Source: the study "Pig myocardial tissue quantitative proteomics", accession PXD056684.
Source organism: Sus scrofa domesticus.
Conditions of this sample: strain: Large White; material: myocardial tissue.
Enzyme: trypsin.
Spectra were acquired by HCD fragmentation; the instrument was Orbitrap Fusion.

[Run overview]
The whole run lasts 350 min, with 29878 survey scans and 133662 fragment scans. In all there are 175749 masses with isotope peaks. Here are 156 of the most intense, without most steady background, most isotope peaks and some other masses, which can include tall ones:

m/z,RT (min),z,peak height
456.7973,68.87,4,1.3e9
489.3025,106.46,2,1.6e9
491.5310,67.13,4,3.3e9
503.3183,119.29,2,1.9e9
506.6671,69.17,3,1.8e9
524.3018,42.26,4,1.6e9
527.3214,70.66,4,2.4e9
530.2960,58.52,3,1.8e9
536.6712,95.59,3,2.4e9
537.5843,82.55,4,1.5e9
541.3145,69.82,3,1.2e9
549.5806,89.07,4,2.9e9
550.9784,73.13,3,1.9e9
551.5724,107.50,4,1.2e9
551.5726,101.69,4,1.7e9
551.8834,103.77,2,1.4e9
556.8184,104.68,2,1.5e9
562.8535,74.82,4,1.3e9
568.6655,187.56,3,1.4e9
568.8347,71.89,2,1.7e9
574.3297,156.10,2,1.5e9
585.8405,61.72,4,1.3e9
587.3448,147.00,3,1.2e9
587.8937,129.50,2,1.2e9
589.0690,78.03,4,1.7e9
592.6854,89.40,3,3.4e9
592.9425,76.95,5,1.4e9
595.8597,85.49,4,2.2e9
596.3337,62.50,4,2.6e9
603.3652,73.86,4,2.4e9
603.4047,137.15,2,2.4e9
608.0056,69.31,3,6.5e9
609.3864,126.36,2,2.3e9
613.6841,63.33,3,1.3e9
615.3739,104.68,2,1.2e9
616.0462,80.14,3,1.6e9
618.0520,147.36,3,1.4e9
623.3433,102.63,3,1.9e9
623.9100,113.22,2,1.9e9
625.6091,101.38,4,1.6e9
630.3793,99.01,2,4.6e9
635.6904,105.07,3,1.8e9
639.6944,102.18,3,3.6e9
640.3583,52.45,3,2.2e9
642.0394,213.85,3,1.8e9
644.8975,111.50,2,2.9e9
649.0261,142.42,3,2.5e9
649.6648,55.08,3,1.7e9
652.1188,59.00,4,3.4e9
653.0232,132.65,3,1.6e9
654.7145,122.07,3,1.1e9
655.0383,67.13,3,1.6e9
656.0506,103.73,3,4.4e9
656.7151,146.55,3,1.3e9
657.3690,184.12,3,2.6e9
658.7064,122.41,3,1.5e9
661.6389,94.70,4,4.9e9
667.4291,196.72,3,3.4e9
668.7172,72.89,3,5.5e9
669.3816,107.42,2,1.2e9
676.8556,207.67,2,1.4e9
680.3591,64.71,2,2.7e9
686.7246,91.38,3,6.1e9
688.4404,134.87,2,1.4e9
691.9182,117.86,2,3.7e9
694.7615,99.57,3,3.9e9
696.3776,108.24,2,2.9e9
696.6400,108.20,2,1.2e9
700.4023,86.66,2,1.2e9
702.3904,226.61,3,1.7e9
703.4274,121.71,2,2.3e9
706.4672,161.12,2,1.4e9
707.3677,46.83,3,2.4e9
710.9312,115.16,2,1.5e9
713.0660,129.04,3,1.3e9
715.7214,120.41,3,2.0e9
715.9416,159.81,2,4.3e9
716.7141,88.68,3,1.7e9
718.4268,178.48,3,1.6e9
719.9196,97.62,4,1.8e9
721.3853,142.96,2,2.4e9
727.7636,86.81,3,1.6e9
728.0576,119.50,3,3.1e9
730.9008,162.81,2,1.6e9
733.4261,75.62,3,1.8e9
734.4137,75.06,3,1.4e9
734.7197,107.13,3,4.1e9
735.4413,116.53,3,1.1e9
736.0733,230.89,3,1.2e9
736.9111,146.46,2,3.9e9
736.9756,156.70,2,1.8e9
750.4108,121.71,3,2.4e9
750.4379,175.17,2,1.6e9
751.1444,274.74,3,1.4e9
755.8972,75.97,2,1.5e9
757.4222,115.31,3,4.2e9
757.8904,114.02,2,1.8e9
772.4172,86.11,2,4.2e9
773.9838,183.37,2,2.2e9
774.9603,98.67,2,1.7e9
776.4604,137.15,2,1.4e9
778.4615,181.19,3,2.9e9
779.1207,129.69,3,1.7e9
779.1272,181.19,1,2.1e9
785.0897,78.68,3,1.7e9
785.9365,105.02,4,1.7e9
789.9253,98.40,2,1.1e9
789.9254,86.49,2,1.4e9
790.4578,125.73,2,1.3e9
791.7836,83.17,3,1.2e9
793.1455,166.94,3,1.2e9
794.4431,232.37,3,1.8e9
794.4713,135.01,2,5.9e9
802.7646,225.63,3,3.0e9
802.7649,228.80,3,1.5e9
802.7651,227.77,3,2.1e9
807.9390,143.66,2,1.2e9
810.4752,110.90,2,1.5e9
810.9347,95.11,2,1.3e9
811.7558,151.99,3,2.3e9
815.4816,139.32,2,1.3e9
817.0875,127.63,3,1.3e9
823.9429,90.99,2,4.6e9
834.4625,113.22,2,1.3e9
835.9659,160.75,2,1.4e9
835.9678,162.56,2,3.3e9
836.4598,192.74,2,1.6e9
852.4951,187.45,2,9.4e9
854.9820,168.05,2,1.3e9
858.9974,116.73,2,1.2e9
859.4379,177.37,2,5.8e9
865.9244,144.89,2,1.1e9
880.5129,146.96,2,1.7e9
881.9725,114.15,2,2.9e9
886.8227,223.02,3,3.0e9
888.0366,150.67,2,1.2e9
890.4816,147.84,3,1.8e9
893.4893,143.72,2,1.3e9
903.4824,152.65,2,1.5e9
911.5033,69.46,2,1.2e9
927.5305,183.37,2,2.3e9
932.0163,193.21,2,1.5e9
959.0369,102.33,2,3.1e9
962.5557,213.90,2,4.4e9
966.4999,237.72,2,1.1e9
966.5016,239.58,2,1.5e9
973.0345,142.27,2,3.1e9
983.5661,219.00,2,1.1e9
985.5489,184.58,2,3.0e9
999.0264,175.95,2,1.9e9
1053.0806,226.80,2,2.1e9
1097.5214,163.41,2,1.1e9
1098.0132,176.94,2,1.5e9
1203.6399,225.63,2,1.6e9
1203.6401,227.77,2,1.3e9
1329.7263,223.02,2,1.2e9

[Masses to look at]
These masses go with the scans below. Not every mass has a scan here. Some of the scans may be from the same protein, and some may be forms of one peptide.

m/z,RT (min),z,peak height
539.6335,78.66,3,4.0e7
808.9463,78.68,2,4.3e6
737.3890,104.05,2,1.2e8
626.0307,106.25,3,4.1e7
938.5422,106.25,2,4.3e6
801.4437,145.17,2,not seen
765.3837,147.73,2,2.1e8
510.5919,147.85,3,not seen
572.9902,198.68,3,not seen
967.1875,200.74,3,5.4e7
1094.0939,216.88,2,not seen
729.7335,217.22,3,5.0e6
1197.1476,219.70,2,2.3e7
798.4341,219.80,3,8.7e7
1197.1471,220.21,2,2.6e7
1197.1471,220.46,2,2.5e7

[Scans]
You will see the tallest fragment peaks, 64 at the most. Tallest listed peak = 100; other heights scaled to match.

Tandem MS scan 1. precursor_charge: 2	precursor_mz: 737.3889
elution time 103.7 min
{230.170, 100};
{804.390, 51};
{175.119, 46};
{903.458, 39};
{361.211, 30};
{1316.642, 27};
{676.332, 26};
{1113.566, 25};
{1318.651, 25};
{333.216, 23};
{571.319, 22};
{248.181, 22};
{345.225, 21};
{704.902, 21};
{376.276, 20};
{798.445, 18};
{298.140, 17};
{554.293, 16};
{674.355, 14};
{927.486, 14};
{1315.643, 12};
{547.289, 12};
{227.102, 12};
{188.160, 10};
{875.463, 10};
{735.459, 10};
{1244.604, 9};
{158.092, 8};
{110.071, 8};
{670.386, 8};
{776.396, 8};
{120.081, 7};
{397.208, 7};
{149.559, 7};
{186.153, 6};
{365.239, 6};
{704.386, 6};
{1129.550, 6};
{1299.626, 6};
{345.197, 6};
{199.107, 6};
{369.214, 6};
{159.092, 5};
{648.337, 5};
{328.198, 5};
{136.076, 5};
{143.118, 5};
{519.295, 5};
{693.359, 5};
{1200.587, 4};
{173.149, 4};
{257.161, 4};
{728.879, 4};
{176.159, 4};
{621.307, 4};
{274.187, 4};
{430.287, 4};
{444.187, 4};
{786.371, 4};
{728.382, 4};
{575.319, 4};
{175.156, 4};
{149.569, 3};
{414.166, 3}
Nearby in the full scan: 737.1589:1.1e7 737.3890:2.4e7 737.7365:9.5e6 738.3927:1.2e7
First choice: [TMT6plex]-MWEQVPEAVR
Assignment confidence: high, 99%
Other contenders: none in contention
From: D-beta-hydroxybutyrate dehydrogenase, mitochondrial (BDH1, A0A8D1QNX0)
What each peak is: whole tag (230.170), b4 (804.390), y1 (175.119), b5 (903.458), b1 (361.211), b3 (676.332), y9 (1113.566), a1 (333.216), y5 (571.319), y3 (345.225), y7 (798.445), int(PEA) (298.140), y5-NH3 (554.293), y8 (927.486), b2 (547.289), int(PE) (227.102), a5 (875.463), y1-NH3 (158.092), y6 (670.386), a4 (776.396), int(VPEA) (397.208), b7 (1129.550), int(PE-CO) (199.107), imm(W) (159.092), a3 (648.337), y3-NH3 (328.198), a2 (519.295), b8 (1200.587), y2-NH3 (257.161), parent-NH3++ (728.879), y2 (274.187), int(WEQ) (444.187), parent-H2O++ (728.382)

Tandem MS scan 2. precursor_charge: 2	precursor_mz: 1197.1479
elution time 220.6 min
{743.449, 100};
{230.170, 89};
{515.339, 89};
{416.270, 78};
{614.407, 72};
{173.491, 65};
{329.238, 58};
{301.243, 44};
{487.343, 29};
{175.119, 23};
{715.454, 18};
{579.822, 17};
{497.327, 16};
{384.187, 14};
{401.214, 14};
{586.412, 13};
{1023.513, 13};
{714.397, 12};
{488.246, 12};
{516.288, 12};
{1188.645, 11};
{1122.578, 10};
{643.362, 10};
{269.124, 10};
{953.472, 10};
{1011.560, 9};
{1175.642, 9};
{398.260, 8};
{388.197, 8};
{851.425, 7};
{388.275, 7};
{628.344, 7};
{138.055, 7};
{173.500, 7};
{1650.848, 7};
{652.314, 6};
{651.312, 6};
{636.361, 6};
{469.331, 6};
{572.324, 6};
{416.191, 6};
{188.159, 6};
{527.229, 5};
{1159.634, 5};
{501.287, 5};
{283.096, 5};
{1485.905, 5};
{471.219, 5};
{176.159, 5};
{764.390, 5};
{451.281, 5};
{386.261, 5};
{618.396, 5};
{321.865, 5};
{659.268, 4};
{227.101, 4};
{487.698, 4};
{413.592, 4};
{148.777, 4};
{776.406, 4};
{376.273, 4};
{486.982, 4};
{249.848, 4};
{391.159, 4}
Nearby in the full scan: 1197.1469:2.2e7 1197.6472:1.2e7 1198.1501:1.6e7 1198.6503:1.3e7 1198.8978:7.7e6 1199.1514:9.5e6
First choice: [TMT6plex]-VSVVEPGNFIVATSLYSPER
Assignment confidence: high, 99%
Other contenders: none in contention
From: D-beta-hydroxybutyrate dehydrogenase, mitochondrial (BDH1, A0A8D1QNX0)
What each peak is: b5 (743.449), whole tag (230.170), b3 (515.339), b2 (416.270), b4 (614.407), b1 (329.238), a1 (301.243), a3 (487.343), y1 (175.119), a5 (715.454), b3-H2O (497.327), y3-NH3 (384.187), y3 (401.214), a4 (586.412), y9 (1023.513), y4 (488.246), parent-NH3++ (1188.645), y10 (1122.578), int(PGN) (269.124), b8 (1011.560), b2-H2O (398.260), y7 (851.425), a2 (388.275), int(PGNFIV) (628.344), y15 (1650.848), y5 (651.312), int(PGNF) (416.191), y4-NH3 (471.219), y6 (764.390), int(EP) (227.101)

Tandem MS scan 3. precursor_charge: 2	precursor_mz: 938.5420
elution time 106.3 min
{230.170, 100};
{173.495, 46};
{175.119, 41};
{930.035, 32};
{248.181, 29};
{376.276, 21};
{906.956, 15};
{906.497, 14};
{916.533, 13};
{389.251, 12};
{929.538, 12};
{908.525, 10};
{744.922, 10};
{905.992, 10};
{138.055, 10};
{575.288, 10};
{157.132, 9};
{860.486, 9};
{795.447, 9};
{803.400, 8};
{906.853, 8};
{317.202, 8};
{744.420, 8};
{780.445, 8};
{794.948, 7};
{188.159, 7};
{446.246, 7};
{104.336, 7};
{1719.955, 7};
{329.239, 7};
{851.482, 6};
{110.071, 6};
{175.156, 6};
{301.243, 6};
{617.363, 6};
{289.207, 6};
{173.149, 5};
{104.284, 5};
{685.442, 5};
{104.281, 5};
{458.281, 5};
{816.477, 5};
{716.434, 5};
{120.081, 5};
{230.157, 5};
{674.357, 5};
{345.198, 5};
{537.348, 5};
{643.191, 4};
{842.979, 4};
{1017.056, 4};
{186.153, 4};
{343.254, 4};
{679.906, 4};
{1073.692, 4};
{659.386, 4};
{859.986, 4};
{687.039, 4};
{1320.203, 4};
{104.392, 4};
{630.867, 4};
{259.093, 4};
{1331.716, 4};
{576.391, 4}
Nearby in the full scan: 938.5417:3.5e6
First choice: [TMT6plex]-SEEVEK[TMT6plex]VVETIR
Assignment confidence: high, 99%
Other contenders: none in contention
From: D-beta-hydroxybutyrate dehydrogenase, mitochondrial (BDH1, A0A8D1QNX0)
What each peak is: whole tag (230.170), y1 (175.119), parent-NH3++ (930.035), y3 (389.251), parent-H2O++ (929.538), b9++ iso1 (744.922), b3 (575.288), b10++ iso1 (795.447), b5 (803.400), b1 (317.202), b9++ (744.420), y11++ (780.445), b10++ (794.948), b2 (446.246), b11++ (851.482), y5 (617.363), a1 (289.207), int(VEK[TMT6plex]V) (685.442), y6 (716.434), b4 (674.357), y7++ (537.348), b11-NH3++ (842.979), b8++ (679.906), y7 (1073.692)

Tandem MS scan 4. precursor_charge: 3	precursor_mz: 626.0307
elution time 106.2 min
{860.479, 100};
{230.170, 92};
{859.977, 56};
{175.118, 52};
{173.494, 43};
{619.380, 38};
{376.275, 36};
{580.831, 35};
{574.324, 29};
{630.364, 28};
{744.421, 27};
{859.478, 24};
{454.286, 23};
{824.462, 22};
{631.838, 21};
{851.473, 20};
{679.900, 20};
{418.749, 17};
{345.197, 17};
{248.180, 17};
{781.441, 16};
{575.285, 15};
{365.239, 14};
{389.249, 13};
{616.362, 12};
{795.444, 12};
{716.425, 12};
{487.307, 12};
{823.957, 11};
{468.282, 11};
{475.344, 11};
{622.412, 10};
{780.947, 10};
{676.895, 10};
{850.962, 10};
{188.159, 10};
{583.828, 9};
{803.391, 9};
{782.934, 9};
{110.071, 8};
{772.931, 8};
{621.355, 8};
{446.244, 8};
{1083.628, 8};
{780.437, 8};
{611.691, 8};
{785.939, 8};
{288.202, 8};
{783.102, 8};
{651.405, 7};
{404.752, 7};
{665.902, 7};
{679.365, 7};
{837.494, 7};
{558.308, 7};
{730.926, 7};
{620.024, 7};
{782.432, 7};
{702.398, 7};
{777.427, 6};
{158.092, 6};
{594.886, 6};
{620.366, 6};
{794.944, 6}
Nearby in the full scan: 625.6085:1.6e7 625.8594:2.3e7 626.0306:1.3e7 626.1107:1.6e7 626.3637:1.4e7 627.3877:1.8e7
Same neutral mass as scan 3, at another charge and at about the same time. The peaks in common include scan 3's b5, b8++, b9++, b10++, y1, y3, y6 and y11++.
First choice: [TMT6plex]-SEEVEK[TMT6plex]VVETIR
Assignment confidence: high, 99%
Other contenders: none in contention
From: D-beta-hydroxybutyrate dehydrogenase, mitochondrial (BDH1, A0A8D1QNX0)
What each peak is: whole tag (230.170), y1 (175.118), b6++ (580.831), b7++ (630.364), b9++ (744.421), b8++ (679.900), b3 (575.285), y3 (389.249), y6 (716.425), b5 (803.391), b7-H2O++ (621.355), b2 (446.244), y11++ (780.437), b10-H2O++ (785.939), y2 (288.202), y9++ (651.405), parent-H2O+++ (620.024), y1-NH3 (158.092), b10++ (794.944)

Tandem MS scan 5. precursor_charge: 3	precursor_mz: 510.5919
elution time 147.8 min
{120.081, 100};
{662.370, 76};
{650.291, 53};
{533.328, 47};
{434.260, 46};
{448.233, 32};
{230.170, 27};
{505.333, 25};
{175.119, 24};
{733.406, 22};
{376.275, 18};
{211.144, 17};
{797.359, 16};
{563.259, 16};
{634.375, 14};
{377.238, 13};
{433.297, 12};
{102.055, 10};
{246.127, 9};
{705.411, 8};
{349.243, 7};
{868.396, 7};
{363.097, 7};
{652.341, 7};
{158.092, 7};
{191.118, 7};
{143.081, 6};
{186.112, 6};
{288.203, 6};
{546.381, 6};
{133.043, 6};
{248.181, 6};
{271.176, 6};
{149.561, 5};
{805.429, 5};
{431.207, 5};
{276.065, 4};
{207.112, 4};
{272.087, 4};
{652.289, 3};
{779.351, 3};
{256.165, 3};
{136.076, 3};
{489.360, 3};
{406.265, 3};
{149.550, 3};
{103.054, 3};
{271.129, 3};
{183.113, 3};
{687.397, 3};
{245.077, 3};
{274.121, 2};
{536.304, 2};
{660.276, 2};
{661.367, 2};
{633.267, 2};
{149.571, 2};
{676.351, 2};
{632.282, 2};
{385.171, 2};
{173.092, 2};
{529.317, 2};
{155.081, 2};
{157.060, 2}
First choice: [TMT6plex]-FGVEAFSDC[Carbamidomethyl]LR
Assignment confidence: high, 99%
Other contenders: none in contention
From: D-beta-hydroxybutyrate dehydrogenase, mitochondrial (BDH1, A0A8D1QNX0)
What each peak is: imm(F) (120.081), b4 (662.370), y5 (650.291), b3 (533.328), b2 (434.260), y3 (448.233), whole tag (230.170), a3 (505.333), y1 (175.119), b5 (733.406), y6 (797.359), y4 (563.259), a4 (634.375), b1 (377.238), imm(E) (102.055), int(C[Carbamidomethyl]L-CO) (246.127), a5 (705.411), a1 (349.243), y7 (868.396), int(SDC[Carbamidomethyl]) (363.097), y1-NH3 (158.092), y2 (288.203), imm(C(cam)) (133.043), y2-NH3 (271.176), y3-NH3 (431.207), int(DC[Carbamidomethyl]) (276.065), y6-H2O (779.351), a2 (406.265), int(C[Carbamidomethyl]L) (274.121), y5-NH3 (633.267), y5-H2O (632.282)

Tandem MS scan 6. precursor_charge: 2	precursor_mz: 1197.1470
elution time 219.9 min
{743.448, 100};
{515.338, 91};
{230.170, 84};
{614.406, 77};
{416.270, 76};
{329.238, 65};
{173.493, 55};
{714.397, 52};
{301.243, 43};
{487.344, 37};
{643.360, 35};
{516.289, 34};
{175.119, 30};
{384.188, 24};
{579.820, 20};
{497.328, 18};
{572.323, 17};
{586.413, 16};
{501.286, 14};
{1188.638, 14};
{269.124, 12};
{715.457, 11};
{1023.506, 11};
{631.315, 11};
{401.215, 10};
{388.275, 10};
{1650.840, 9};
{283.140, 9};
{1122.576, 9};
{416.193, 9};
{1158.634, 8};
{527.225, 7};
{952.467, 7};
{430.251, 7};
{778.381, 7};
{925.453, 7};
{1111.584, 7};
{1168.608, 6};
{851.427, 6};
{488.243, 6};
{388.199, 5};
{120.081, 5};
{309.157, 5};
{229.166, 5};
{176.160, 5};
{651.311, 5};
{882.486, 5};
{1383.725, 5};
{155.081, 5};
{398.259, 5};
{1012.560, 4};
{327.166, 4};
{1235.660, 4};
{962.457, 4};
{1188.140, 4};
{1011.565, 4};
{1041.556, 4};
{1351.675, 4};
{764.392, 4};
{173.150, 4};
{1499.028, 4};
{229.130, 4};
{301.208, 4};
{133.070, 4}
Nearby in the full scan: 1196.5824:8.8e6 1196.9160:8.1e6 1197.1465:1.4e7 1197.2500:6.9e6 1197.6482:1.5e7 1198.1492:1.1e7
The same precursor as scan 2. Recurring here: scan 2's y3, y4, y5, y6, y7, y9, y10 and y15.
First choice: [TMT6plex]-VSVVEPGNFIVATSLYSPER
Assignment confidence: high, 99%
Other contenders: none in contention
From: D-beta-hydroxybutyrate dehydrogenase, mitochondrial (BDH1, A0A8D1QNX0)
What each peak is: b5 (743.448), b3 (515.338), whole tag (230.170), b4 (614.406), b2 (416.270), b1 (329.238), a1 (301.243), a3 (487.344), y1 (175.119), y3-NH3 (384.188), b3-H2O (497.328), a4 (586.413), parent-NH3++ (1188.638), int(PGN) (269.124), a5 (715.457), y9 (1023.506), y3 (401.215), a2 (388.275), y15 (1650.840), y10 (1122.576), int(PGNF) (416.193), b9 (1158.634), y8 (952.467), y7 (851.427), y4 (488.243), imm(F) (120.081), y5 (651.311), int(PG) (155.081), b2-H2O (398.259), b8 iso1 (1012.560), y11 (1235.660), parent-H2O++ (1188.140), b8 (1011.565), y6 (764.392)

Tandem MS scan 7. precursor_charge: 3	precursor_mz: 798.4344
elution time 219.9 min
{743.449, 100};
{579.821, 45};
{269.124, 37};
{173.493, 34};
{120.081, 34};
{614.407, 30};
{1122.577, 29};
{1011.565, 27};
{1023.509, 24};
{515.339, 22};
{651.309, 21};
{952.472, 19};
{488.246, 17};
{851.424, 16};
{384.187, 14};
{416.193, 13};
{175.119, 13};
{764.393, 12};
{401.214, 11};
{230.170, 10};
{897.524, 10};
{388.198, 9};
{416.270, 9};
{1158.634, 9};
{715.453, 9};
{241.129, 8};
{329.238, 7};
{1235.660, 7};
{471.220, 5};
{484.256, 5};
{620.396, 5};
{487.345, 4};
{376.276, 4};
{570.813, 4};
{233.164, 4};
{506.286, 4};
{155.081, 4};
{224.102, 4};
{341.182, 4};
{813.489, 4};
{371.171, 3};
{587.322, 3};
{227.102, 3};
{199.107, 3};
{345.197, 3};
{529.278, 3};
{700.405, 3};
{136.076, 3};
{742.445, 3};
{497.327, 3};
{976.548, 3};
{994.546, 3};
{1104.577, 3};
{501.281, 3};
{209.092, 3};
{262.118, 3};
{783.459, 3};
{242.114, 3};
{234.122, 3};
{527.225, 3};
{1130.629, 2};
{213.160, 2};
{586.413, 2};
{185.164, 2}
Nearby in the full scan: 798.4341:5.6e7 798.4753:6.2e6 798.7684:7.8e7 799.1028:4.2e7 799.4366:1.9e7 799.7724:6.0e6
Same neutral mass as scan 2, in a different charge state. The peaks in common include that scan's y1, y3, y4, y5, y6, y7, y9 and y10.
First choice: [TMT6plex]-VSVVEPGNFIVATSLYSPER
Assignment confidence: high, 99%
Other contenders: none in contention
From: D-beta-hydroxybutyrate dehydrogenase, mitochondrial (BDH1, A0A8D1QNX0)
What each peak is: b5 (743.449), int(PGN) (269.124), imm(F) (120.081), b4 (614.407), y10 (1122.577), b8 (1011.565), y9 (1023.509), b3 (515.339), y5 (651.309), y8 (952.472), y4 (488.246), y7 (851.424), y3-NH3 (384.187), int(PGNF) (416.193), y1 (175.119), y6 (764.393), y3 (401.214), whole tag (230.170), b7 (897.524), b2 (416.270), b9 (1158.634), a5 (715.453), b1 (329.238), y11 (1235.660), y4-NH3 (471.220), a3 (487.345), int(PG) (155.081), int(EP) (227.102), int(EP-CO) (199.107), int(PGNFI) (529.278), imm(Y) (136.076), b3-H2O (497.327), b8-NH3 (994.546), y10-H2O (1104.577), int(EP-H2O) (209.092), int(NF) (262.118), int(NF-CO) (234.122), int(IV) (213.160), a4 (586.413), int(IV-CO) (185.164)

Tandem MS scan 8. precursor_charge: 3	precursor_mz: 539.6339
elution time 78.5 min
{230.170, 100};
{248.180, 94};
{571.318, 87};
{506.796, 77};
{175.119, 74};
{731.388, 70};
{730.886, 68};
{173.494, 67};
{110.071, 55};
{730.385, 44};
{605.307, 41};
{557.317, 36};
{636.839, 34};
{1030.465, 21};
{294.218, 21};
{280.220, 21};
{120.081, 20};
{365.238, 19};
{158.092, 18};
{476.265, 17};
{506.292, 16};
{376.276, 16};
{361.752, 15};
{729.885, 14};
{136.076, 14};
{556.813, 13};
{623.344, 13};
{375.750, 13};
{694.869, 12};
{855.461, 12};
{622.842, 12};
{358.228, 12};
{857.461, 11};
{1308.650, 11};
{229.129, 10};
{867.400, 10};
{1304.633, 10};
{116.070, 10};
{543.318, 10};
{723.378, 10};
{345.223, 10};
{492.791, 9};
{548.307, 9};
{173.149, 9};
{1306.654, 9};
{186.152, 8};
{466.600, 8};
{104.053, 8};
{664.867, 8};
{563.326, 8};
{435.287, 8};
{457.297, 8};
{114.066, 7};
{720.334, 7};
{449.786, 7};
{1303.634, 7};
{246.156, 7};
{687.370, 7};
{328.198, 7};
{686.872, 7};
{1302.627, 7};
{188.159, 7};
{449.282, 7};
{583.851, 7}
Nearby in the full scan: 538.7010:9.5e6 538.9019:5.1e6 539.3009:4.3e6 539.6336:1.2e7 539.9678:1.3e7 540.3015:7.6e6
First choice: [TMT6plex]-K[TMT6plex]YFDEMVAR
Assignment confidence: high, 99%
Other contenders: none in contention
From: D-beta-hydroxybutyrate dehydrogenase, mitochondrial (BDH1, A0A8D1QNX0)
What each peak is: whole tag (230.170), b5++ (571.318), b4++ (506.796), y1 (175.119), y5 (605.307), b6++ (636.839), y8 (1030.465), b1++ (294.218), imm(F) (120.081), y1-NH3 (158.092), y4 (476.265), imm(Y) (136.076), b2++ (375.750), y2-NH3 (229.129), y7 (867.400), y3 (345.223), imm(M) (104.053), y6 (720.334), b3++ iso1 (449.786), y2 (246.156), y3-NH3 (328.198), b3++ (449.282)

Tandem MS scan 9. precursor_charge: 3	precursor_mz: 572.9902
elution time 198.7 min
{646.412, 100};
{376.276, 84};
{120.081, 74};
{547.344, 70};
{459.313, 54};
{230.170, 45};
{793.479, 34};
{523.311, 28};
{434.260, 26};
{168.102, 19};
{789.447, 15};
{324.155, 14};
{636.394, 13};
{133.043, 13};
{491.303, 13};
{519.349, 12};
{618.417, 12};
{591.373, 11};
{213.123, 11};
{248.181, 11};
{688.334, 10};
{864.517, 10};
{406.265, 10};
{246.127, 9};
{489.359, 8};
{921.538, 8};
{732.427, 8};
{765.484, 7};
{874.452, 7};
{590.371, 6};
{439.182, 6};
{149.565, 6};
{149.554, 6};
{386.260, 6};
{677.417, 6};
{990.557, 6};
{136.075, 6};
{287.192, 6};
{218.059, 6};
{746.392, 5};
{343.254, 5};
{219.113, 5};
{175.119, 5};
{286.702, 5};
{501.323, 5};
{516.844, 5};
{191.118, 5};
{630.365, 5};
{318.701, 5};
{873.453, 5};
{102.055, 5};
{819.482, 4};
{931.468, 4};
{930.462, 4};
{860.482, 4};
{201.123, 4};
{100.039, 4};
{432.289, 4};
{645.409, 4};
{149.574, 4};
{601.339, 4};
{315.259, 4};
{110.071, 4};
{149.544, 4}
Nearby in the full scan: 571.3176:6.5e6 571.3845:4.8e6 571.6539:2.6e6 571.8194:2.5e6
First choice: [TMT6plex]-GFLVFAGC[Carbamidomethyl]LM[Oxidation]K[TMT6plex]
Assignment confidence: high, 99%
Other contenders: none in contention
From: D-beta-hydroxybutyrate dehydrogenase, mitochondrial (BDH1, A0A8D1QNX0)
What each peak is: b4 (646.412), y1 (376.276), imm(F) (120.081), b3 (547.344), y2-CH4SO (459.313), whole tag (230.170), b5 (793.479), y2 (523.311), b2 (434.260), y5-CH4SO (789.447), y3 (636.394), imm(C(cam)) (133.043), a3 (519.349), a4 (618.417), b6 (864.517), a2 (406.265), b7 (921.538), y4-CH4SO (732.427), a5 (765.484), b1 (287.192), int(GC[Carbamidomethyl]) (218.059), int(FA) (219.113), y3-CH4SO++ (286.702), int(FA-CO) (191.118), y3++ (318.701), y6-CH4SO (860.482)

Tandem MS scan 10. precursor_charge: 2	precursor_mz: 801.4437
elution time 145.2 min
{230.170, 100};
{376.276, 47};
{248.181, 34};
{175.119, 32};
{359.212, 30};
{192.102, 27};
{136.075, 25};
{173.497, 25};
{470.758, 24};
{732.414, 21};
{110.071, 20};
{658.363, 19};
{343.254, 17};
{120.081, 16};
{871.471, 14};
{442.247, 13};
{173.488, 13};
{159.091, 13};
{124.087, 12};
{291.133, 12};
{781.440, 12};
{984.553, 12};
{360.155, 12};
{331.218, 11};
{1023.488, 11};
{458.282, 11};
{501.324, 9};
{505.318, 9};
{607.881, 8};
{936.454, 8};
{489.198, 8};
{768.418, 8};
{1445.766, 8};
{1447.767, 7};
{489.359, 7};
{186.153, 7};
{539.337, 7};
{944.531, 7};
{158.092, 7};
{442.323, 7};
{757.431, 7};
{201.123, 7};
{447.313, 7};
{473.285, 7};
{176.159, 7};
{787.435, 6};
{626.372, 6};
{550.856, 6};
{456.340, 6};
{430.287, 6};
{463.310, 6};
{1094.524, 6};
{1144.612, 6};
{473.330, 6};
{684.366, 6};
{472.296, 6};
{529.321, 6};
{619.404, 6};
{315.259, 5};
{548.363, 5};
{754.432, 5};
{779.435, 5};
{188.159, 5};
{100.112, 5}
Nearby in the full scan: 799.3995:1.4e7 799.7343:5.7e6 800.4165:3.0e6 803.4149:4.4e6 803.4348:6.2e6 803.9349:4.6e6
First choice: [TMT6plex]-EVAEVNLWGTVR
Assignment confidence: high, 99%
Other contenders: none in contention
From: D-beta-hydroxybutyrate dehydrogenase, mitochondrial (BDH1, A0A8D1QNX0)
What each peak is: whole tag (230.170), y1 (175.119), b1 (359.212), b4 (658.363), b6 (871.471), imm(W) (159.091), b7 (984.553), a1 (331.218), b2 (458.282), a3 (501.324), y8 (944.531), y1-NH3 (158.092), b5 (757.431), a2 (430.287), y10 (1144.612), b3 (529.321)

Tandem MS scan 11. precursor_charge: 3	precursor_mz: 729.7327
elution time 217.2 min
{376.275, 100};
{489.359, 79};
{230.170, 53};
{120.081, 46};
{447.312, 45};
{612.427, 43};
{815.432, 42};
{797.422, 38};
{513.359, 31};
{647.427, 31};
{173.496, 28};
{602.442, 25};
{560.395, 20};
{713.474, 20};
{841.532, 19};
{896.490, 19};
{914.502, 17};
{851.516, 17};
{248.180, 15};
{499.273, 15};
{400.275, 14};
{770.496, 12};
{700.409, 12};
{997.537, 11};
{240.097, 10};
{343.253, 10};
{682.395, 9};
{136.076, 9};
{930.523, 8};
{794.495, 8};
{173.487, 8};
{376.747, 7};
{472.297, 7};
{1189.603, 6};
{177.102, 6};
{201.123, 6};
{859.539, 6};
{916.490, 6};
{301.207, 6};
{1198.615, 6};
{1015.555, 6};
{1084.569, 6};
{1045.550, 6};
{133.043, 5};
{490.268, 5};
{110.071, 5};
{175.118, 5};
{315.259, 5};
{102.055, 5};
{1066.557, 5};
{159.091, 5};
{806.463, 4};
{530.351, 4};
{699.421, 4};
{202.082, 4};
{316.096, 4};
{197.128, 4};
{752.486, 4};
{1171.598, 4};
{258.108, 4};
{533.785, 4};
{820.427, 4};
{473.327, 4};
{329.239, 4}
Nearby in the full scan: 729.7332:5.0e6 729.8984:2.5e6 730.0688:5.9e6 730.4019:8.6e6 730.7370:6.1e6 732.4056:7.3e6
First choice: [TMT6plex]-AVLVTGC[Carbamidomethyl]DSGFGFSLAK[TMT6plex]
Assignment confidence: high, 99%
Other contenders: none in contention
From: D-beta-hydroxybutyrate dehydrogenase, mitochondrial (BDH1, A0A8D1QNX0)
What each peak is: y1 (376.275), whole tag (230.170), imm(F) (120.081), y2 (447.312), b4 (612.427), b3 (513.359), y4 (647.427), y3 (560.395), b5 (713.474), y6 (851.516), b2 (400.275), b6 (770.496), b7 (930.523), y5 (794.495), b10 (1189.603), int(VT) (201.123), b1 (301.207), b8 (1045.550), imm(C(cam)) (133.043), b6-H2O (752.486), b10-H2O (1171.598)

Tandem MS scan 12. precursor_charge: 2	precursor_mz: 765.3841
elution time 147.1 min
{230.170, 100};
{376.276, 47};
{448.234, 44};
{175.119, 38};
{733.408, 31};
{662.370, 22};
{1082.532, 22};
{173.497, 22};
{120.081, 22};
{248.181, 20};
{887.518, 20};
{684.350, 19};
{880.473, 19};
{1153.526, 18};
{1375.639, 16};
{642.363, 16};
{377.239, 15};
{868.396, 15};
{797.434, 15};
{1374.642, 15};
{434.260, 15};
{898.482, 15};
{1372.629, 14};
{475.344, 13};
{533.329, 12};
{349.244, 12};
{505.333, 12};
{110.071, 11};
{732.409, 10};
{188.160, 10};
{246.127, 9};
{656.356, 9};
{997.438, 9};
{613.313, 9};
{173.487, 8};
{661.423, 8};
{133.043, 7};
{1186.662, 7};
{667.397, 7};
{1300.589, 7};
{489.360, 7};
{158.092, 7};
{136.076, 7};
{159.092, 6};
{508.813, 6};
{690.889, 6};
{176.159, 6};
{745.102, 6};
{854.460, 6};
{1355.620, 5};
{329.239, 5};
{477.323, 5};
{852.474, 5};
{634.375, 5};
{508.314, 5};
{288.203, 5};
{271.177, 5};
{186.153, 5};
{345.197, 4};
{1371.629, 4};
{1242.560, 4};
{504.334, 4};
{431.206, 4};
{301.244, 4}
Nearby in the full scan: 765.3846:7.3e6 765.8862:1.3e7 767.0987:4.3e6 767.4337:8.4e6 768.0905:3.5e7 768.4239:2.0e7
The same neutral mass as scan 5, in a different charge state. The peaks in common include that scan's b2, b3, b4, b5, y1, y2, y3 and y7.
First choice: [TMT6plex]-FGVEAFSDC[Carbamidomethyl]LR
Assignment confidence: high, 99%
Other contenders: none in contention
From: D-beta-hydroxybutyrate dehydrogenase, mitochondrial (BDH1, A0A8D1QNX0)
What each peak is: whole tag (230.170), y3 (448.234), y1 (175.119), b5 (733.408), b4 (662.370), b8 (1082.532), imm(F) (120.081), b6 (880.473), y10 (1153.526), b1 (377.239), y7 (868.396), b2 (434.260), b3 (533.329), a1 (349.244), a3 (505.333), y8 (997.438), imm(C(cam)) (133.043), y1-NH3 (158.092), a4 (634.375), y2 (288.203), y2-NH3 (271.177), b9 (1242.560), y3-NH3 (431.206)

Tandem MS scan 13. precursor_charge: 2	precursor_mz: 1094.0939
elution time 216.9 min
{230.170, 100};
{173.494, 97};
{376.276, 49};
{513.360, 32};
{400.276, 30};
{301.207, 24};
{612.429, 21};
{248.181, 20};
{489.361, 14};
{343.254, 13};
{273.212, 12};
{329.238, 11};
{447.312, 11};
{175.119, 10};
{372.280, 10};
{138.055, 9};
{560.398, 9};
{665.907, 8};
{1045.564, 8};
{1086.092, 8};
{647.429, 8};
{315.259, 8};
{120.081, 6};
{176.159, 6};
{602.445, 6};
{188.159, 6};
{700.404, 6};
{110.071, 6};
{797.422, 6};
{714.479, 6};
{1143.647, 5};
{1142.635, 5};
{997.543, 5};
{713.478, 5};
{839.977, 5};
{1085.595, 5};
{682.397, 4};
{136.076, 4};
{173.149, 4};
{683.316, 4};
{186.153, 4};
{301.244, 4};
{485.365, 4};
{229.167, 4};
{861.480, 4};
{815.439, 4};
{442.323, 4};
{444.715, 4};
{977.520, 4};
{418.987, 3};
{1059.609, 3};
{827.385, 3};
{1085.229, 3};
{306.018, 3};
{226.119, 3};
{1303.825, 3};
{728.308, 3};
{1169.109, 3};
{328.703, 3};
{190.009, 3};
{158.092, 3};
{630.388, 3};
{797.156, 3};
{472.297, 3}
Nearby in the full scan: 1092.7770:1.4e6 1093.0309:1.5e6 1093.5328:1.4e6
The same neutral mass as scan 11, in a different charge state and at about the same time. The peaks in common include that scan's b3, b4, b5, b8, y1, y2, y3 and y4.
First choice: [TMT6plex]-AVLVTGC[Carbamidomethyl]DSGFGFSLAK[TMT6plex]
Assignment confidence: high, 99%
Other contenders: none in contention
From: D-beta-hydroxybutyrate dehydrogenase, mitochondrial (BDH1, A0A8D1QNX0)
What each peak is: whole tag (230.170), y1 (376.276), b3 (513.360), b2 (400.276), b1 (301.207), b4 (612.429), a1 (273.212), y2 (447.312), a2 (372.280), y3 (560.398), b8 (1045.564), parent-NH3++ iso1 (1086.092), y4 (647.429), imm(F) (120.081), y9 iso1 (1143.647), y9 (1142.635), b5 (713.478), parent-NH3++ (1085.595), a3 (485.365)

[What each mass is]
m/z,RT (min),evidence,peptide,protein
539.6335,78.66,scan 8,[TMT6plex]-K[TMT6plex]YFDEMVAR,BDH1
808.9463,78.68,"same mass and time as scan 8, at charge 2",[TMT6plex]-K[TMT6plex]YFDEMVAR,BDH1
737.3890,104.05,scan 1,[TMT6plex]-MWEQVPEAVR,BDH1
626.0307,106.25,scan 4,[TMT6plex]-SEEVEK[TMT6plex]VVETIR,BDH1
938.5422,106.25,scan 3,[TMT6plex]-SEEVEK[TMT6plex]VVETIR,BDH1
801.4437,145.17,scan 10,[TMT6plex]-EVAEVNLWGTVR,BDH1
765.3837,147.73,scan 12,[TMT6plex]-FGVEAFSDC[Carbamidomethyl]LR,BDH1
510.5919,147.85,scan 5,[TMT6plex]-FGVEAFSDC[Carbamidomethyl]LR,BDH1
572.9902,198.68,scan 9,[TMT6plex]-GFLVFAGC[Carbamidomethyl]LM[Oxidation]K[TMT6plex],BDH1
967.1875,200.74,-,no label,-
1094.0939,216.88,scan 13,[TMT6plex]-AVLVTGC[Carbamidomethyl]DSGFGFSLAK[TMT6plex],BDH1
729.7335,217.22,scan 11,[TMT6plex]-AVLVTGC[Carbamidomethyl]DSGFGFSLAK[TMT6plex],BDH1
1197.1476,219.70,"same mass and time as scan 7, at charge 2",[TMT6plex]-VSVVEPGNFIVATSLYSPER,BDH1
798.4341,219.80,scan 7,[TMT6plex]-VSVVEPGNFIVATSLYSPER,BDH1
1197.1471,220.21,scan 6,[TMT6plex]-VSVVEPGNFIVATSLYSPER,BDH1
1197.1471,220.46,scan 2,[TMT6plex]-VSVVEPGNFIVATSLYSPER,BDH1

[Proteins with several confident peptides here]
- Scans 1, 2, 3, 4, 5, 6, 7, 8, 9, 10, 11, 12 and 13: 8 peptides of D-beta-hydroxybutyrate dehydrogenase, mitochondrial (BDH1, A0A8D1QNX0). These scans cover residues 81-97, 103-113, 141-152, 187-198, 237-247, 257-276, 284-293 and 299-307 of its 367 residues.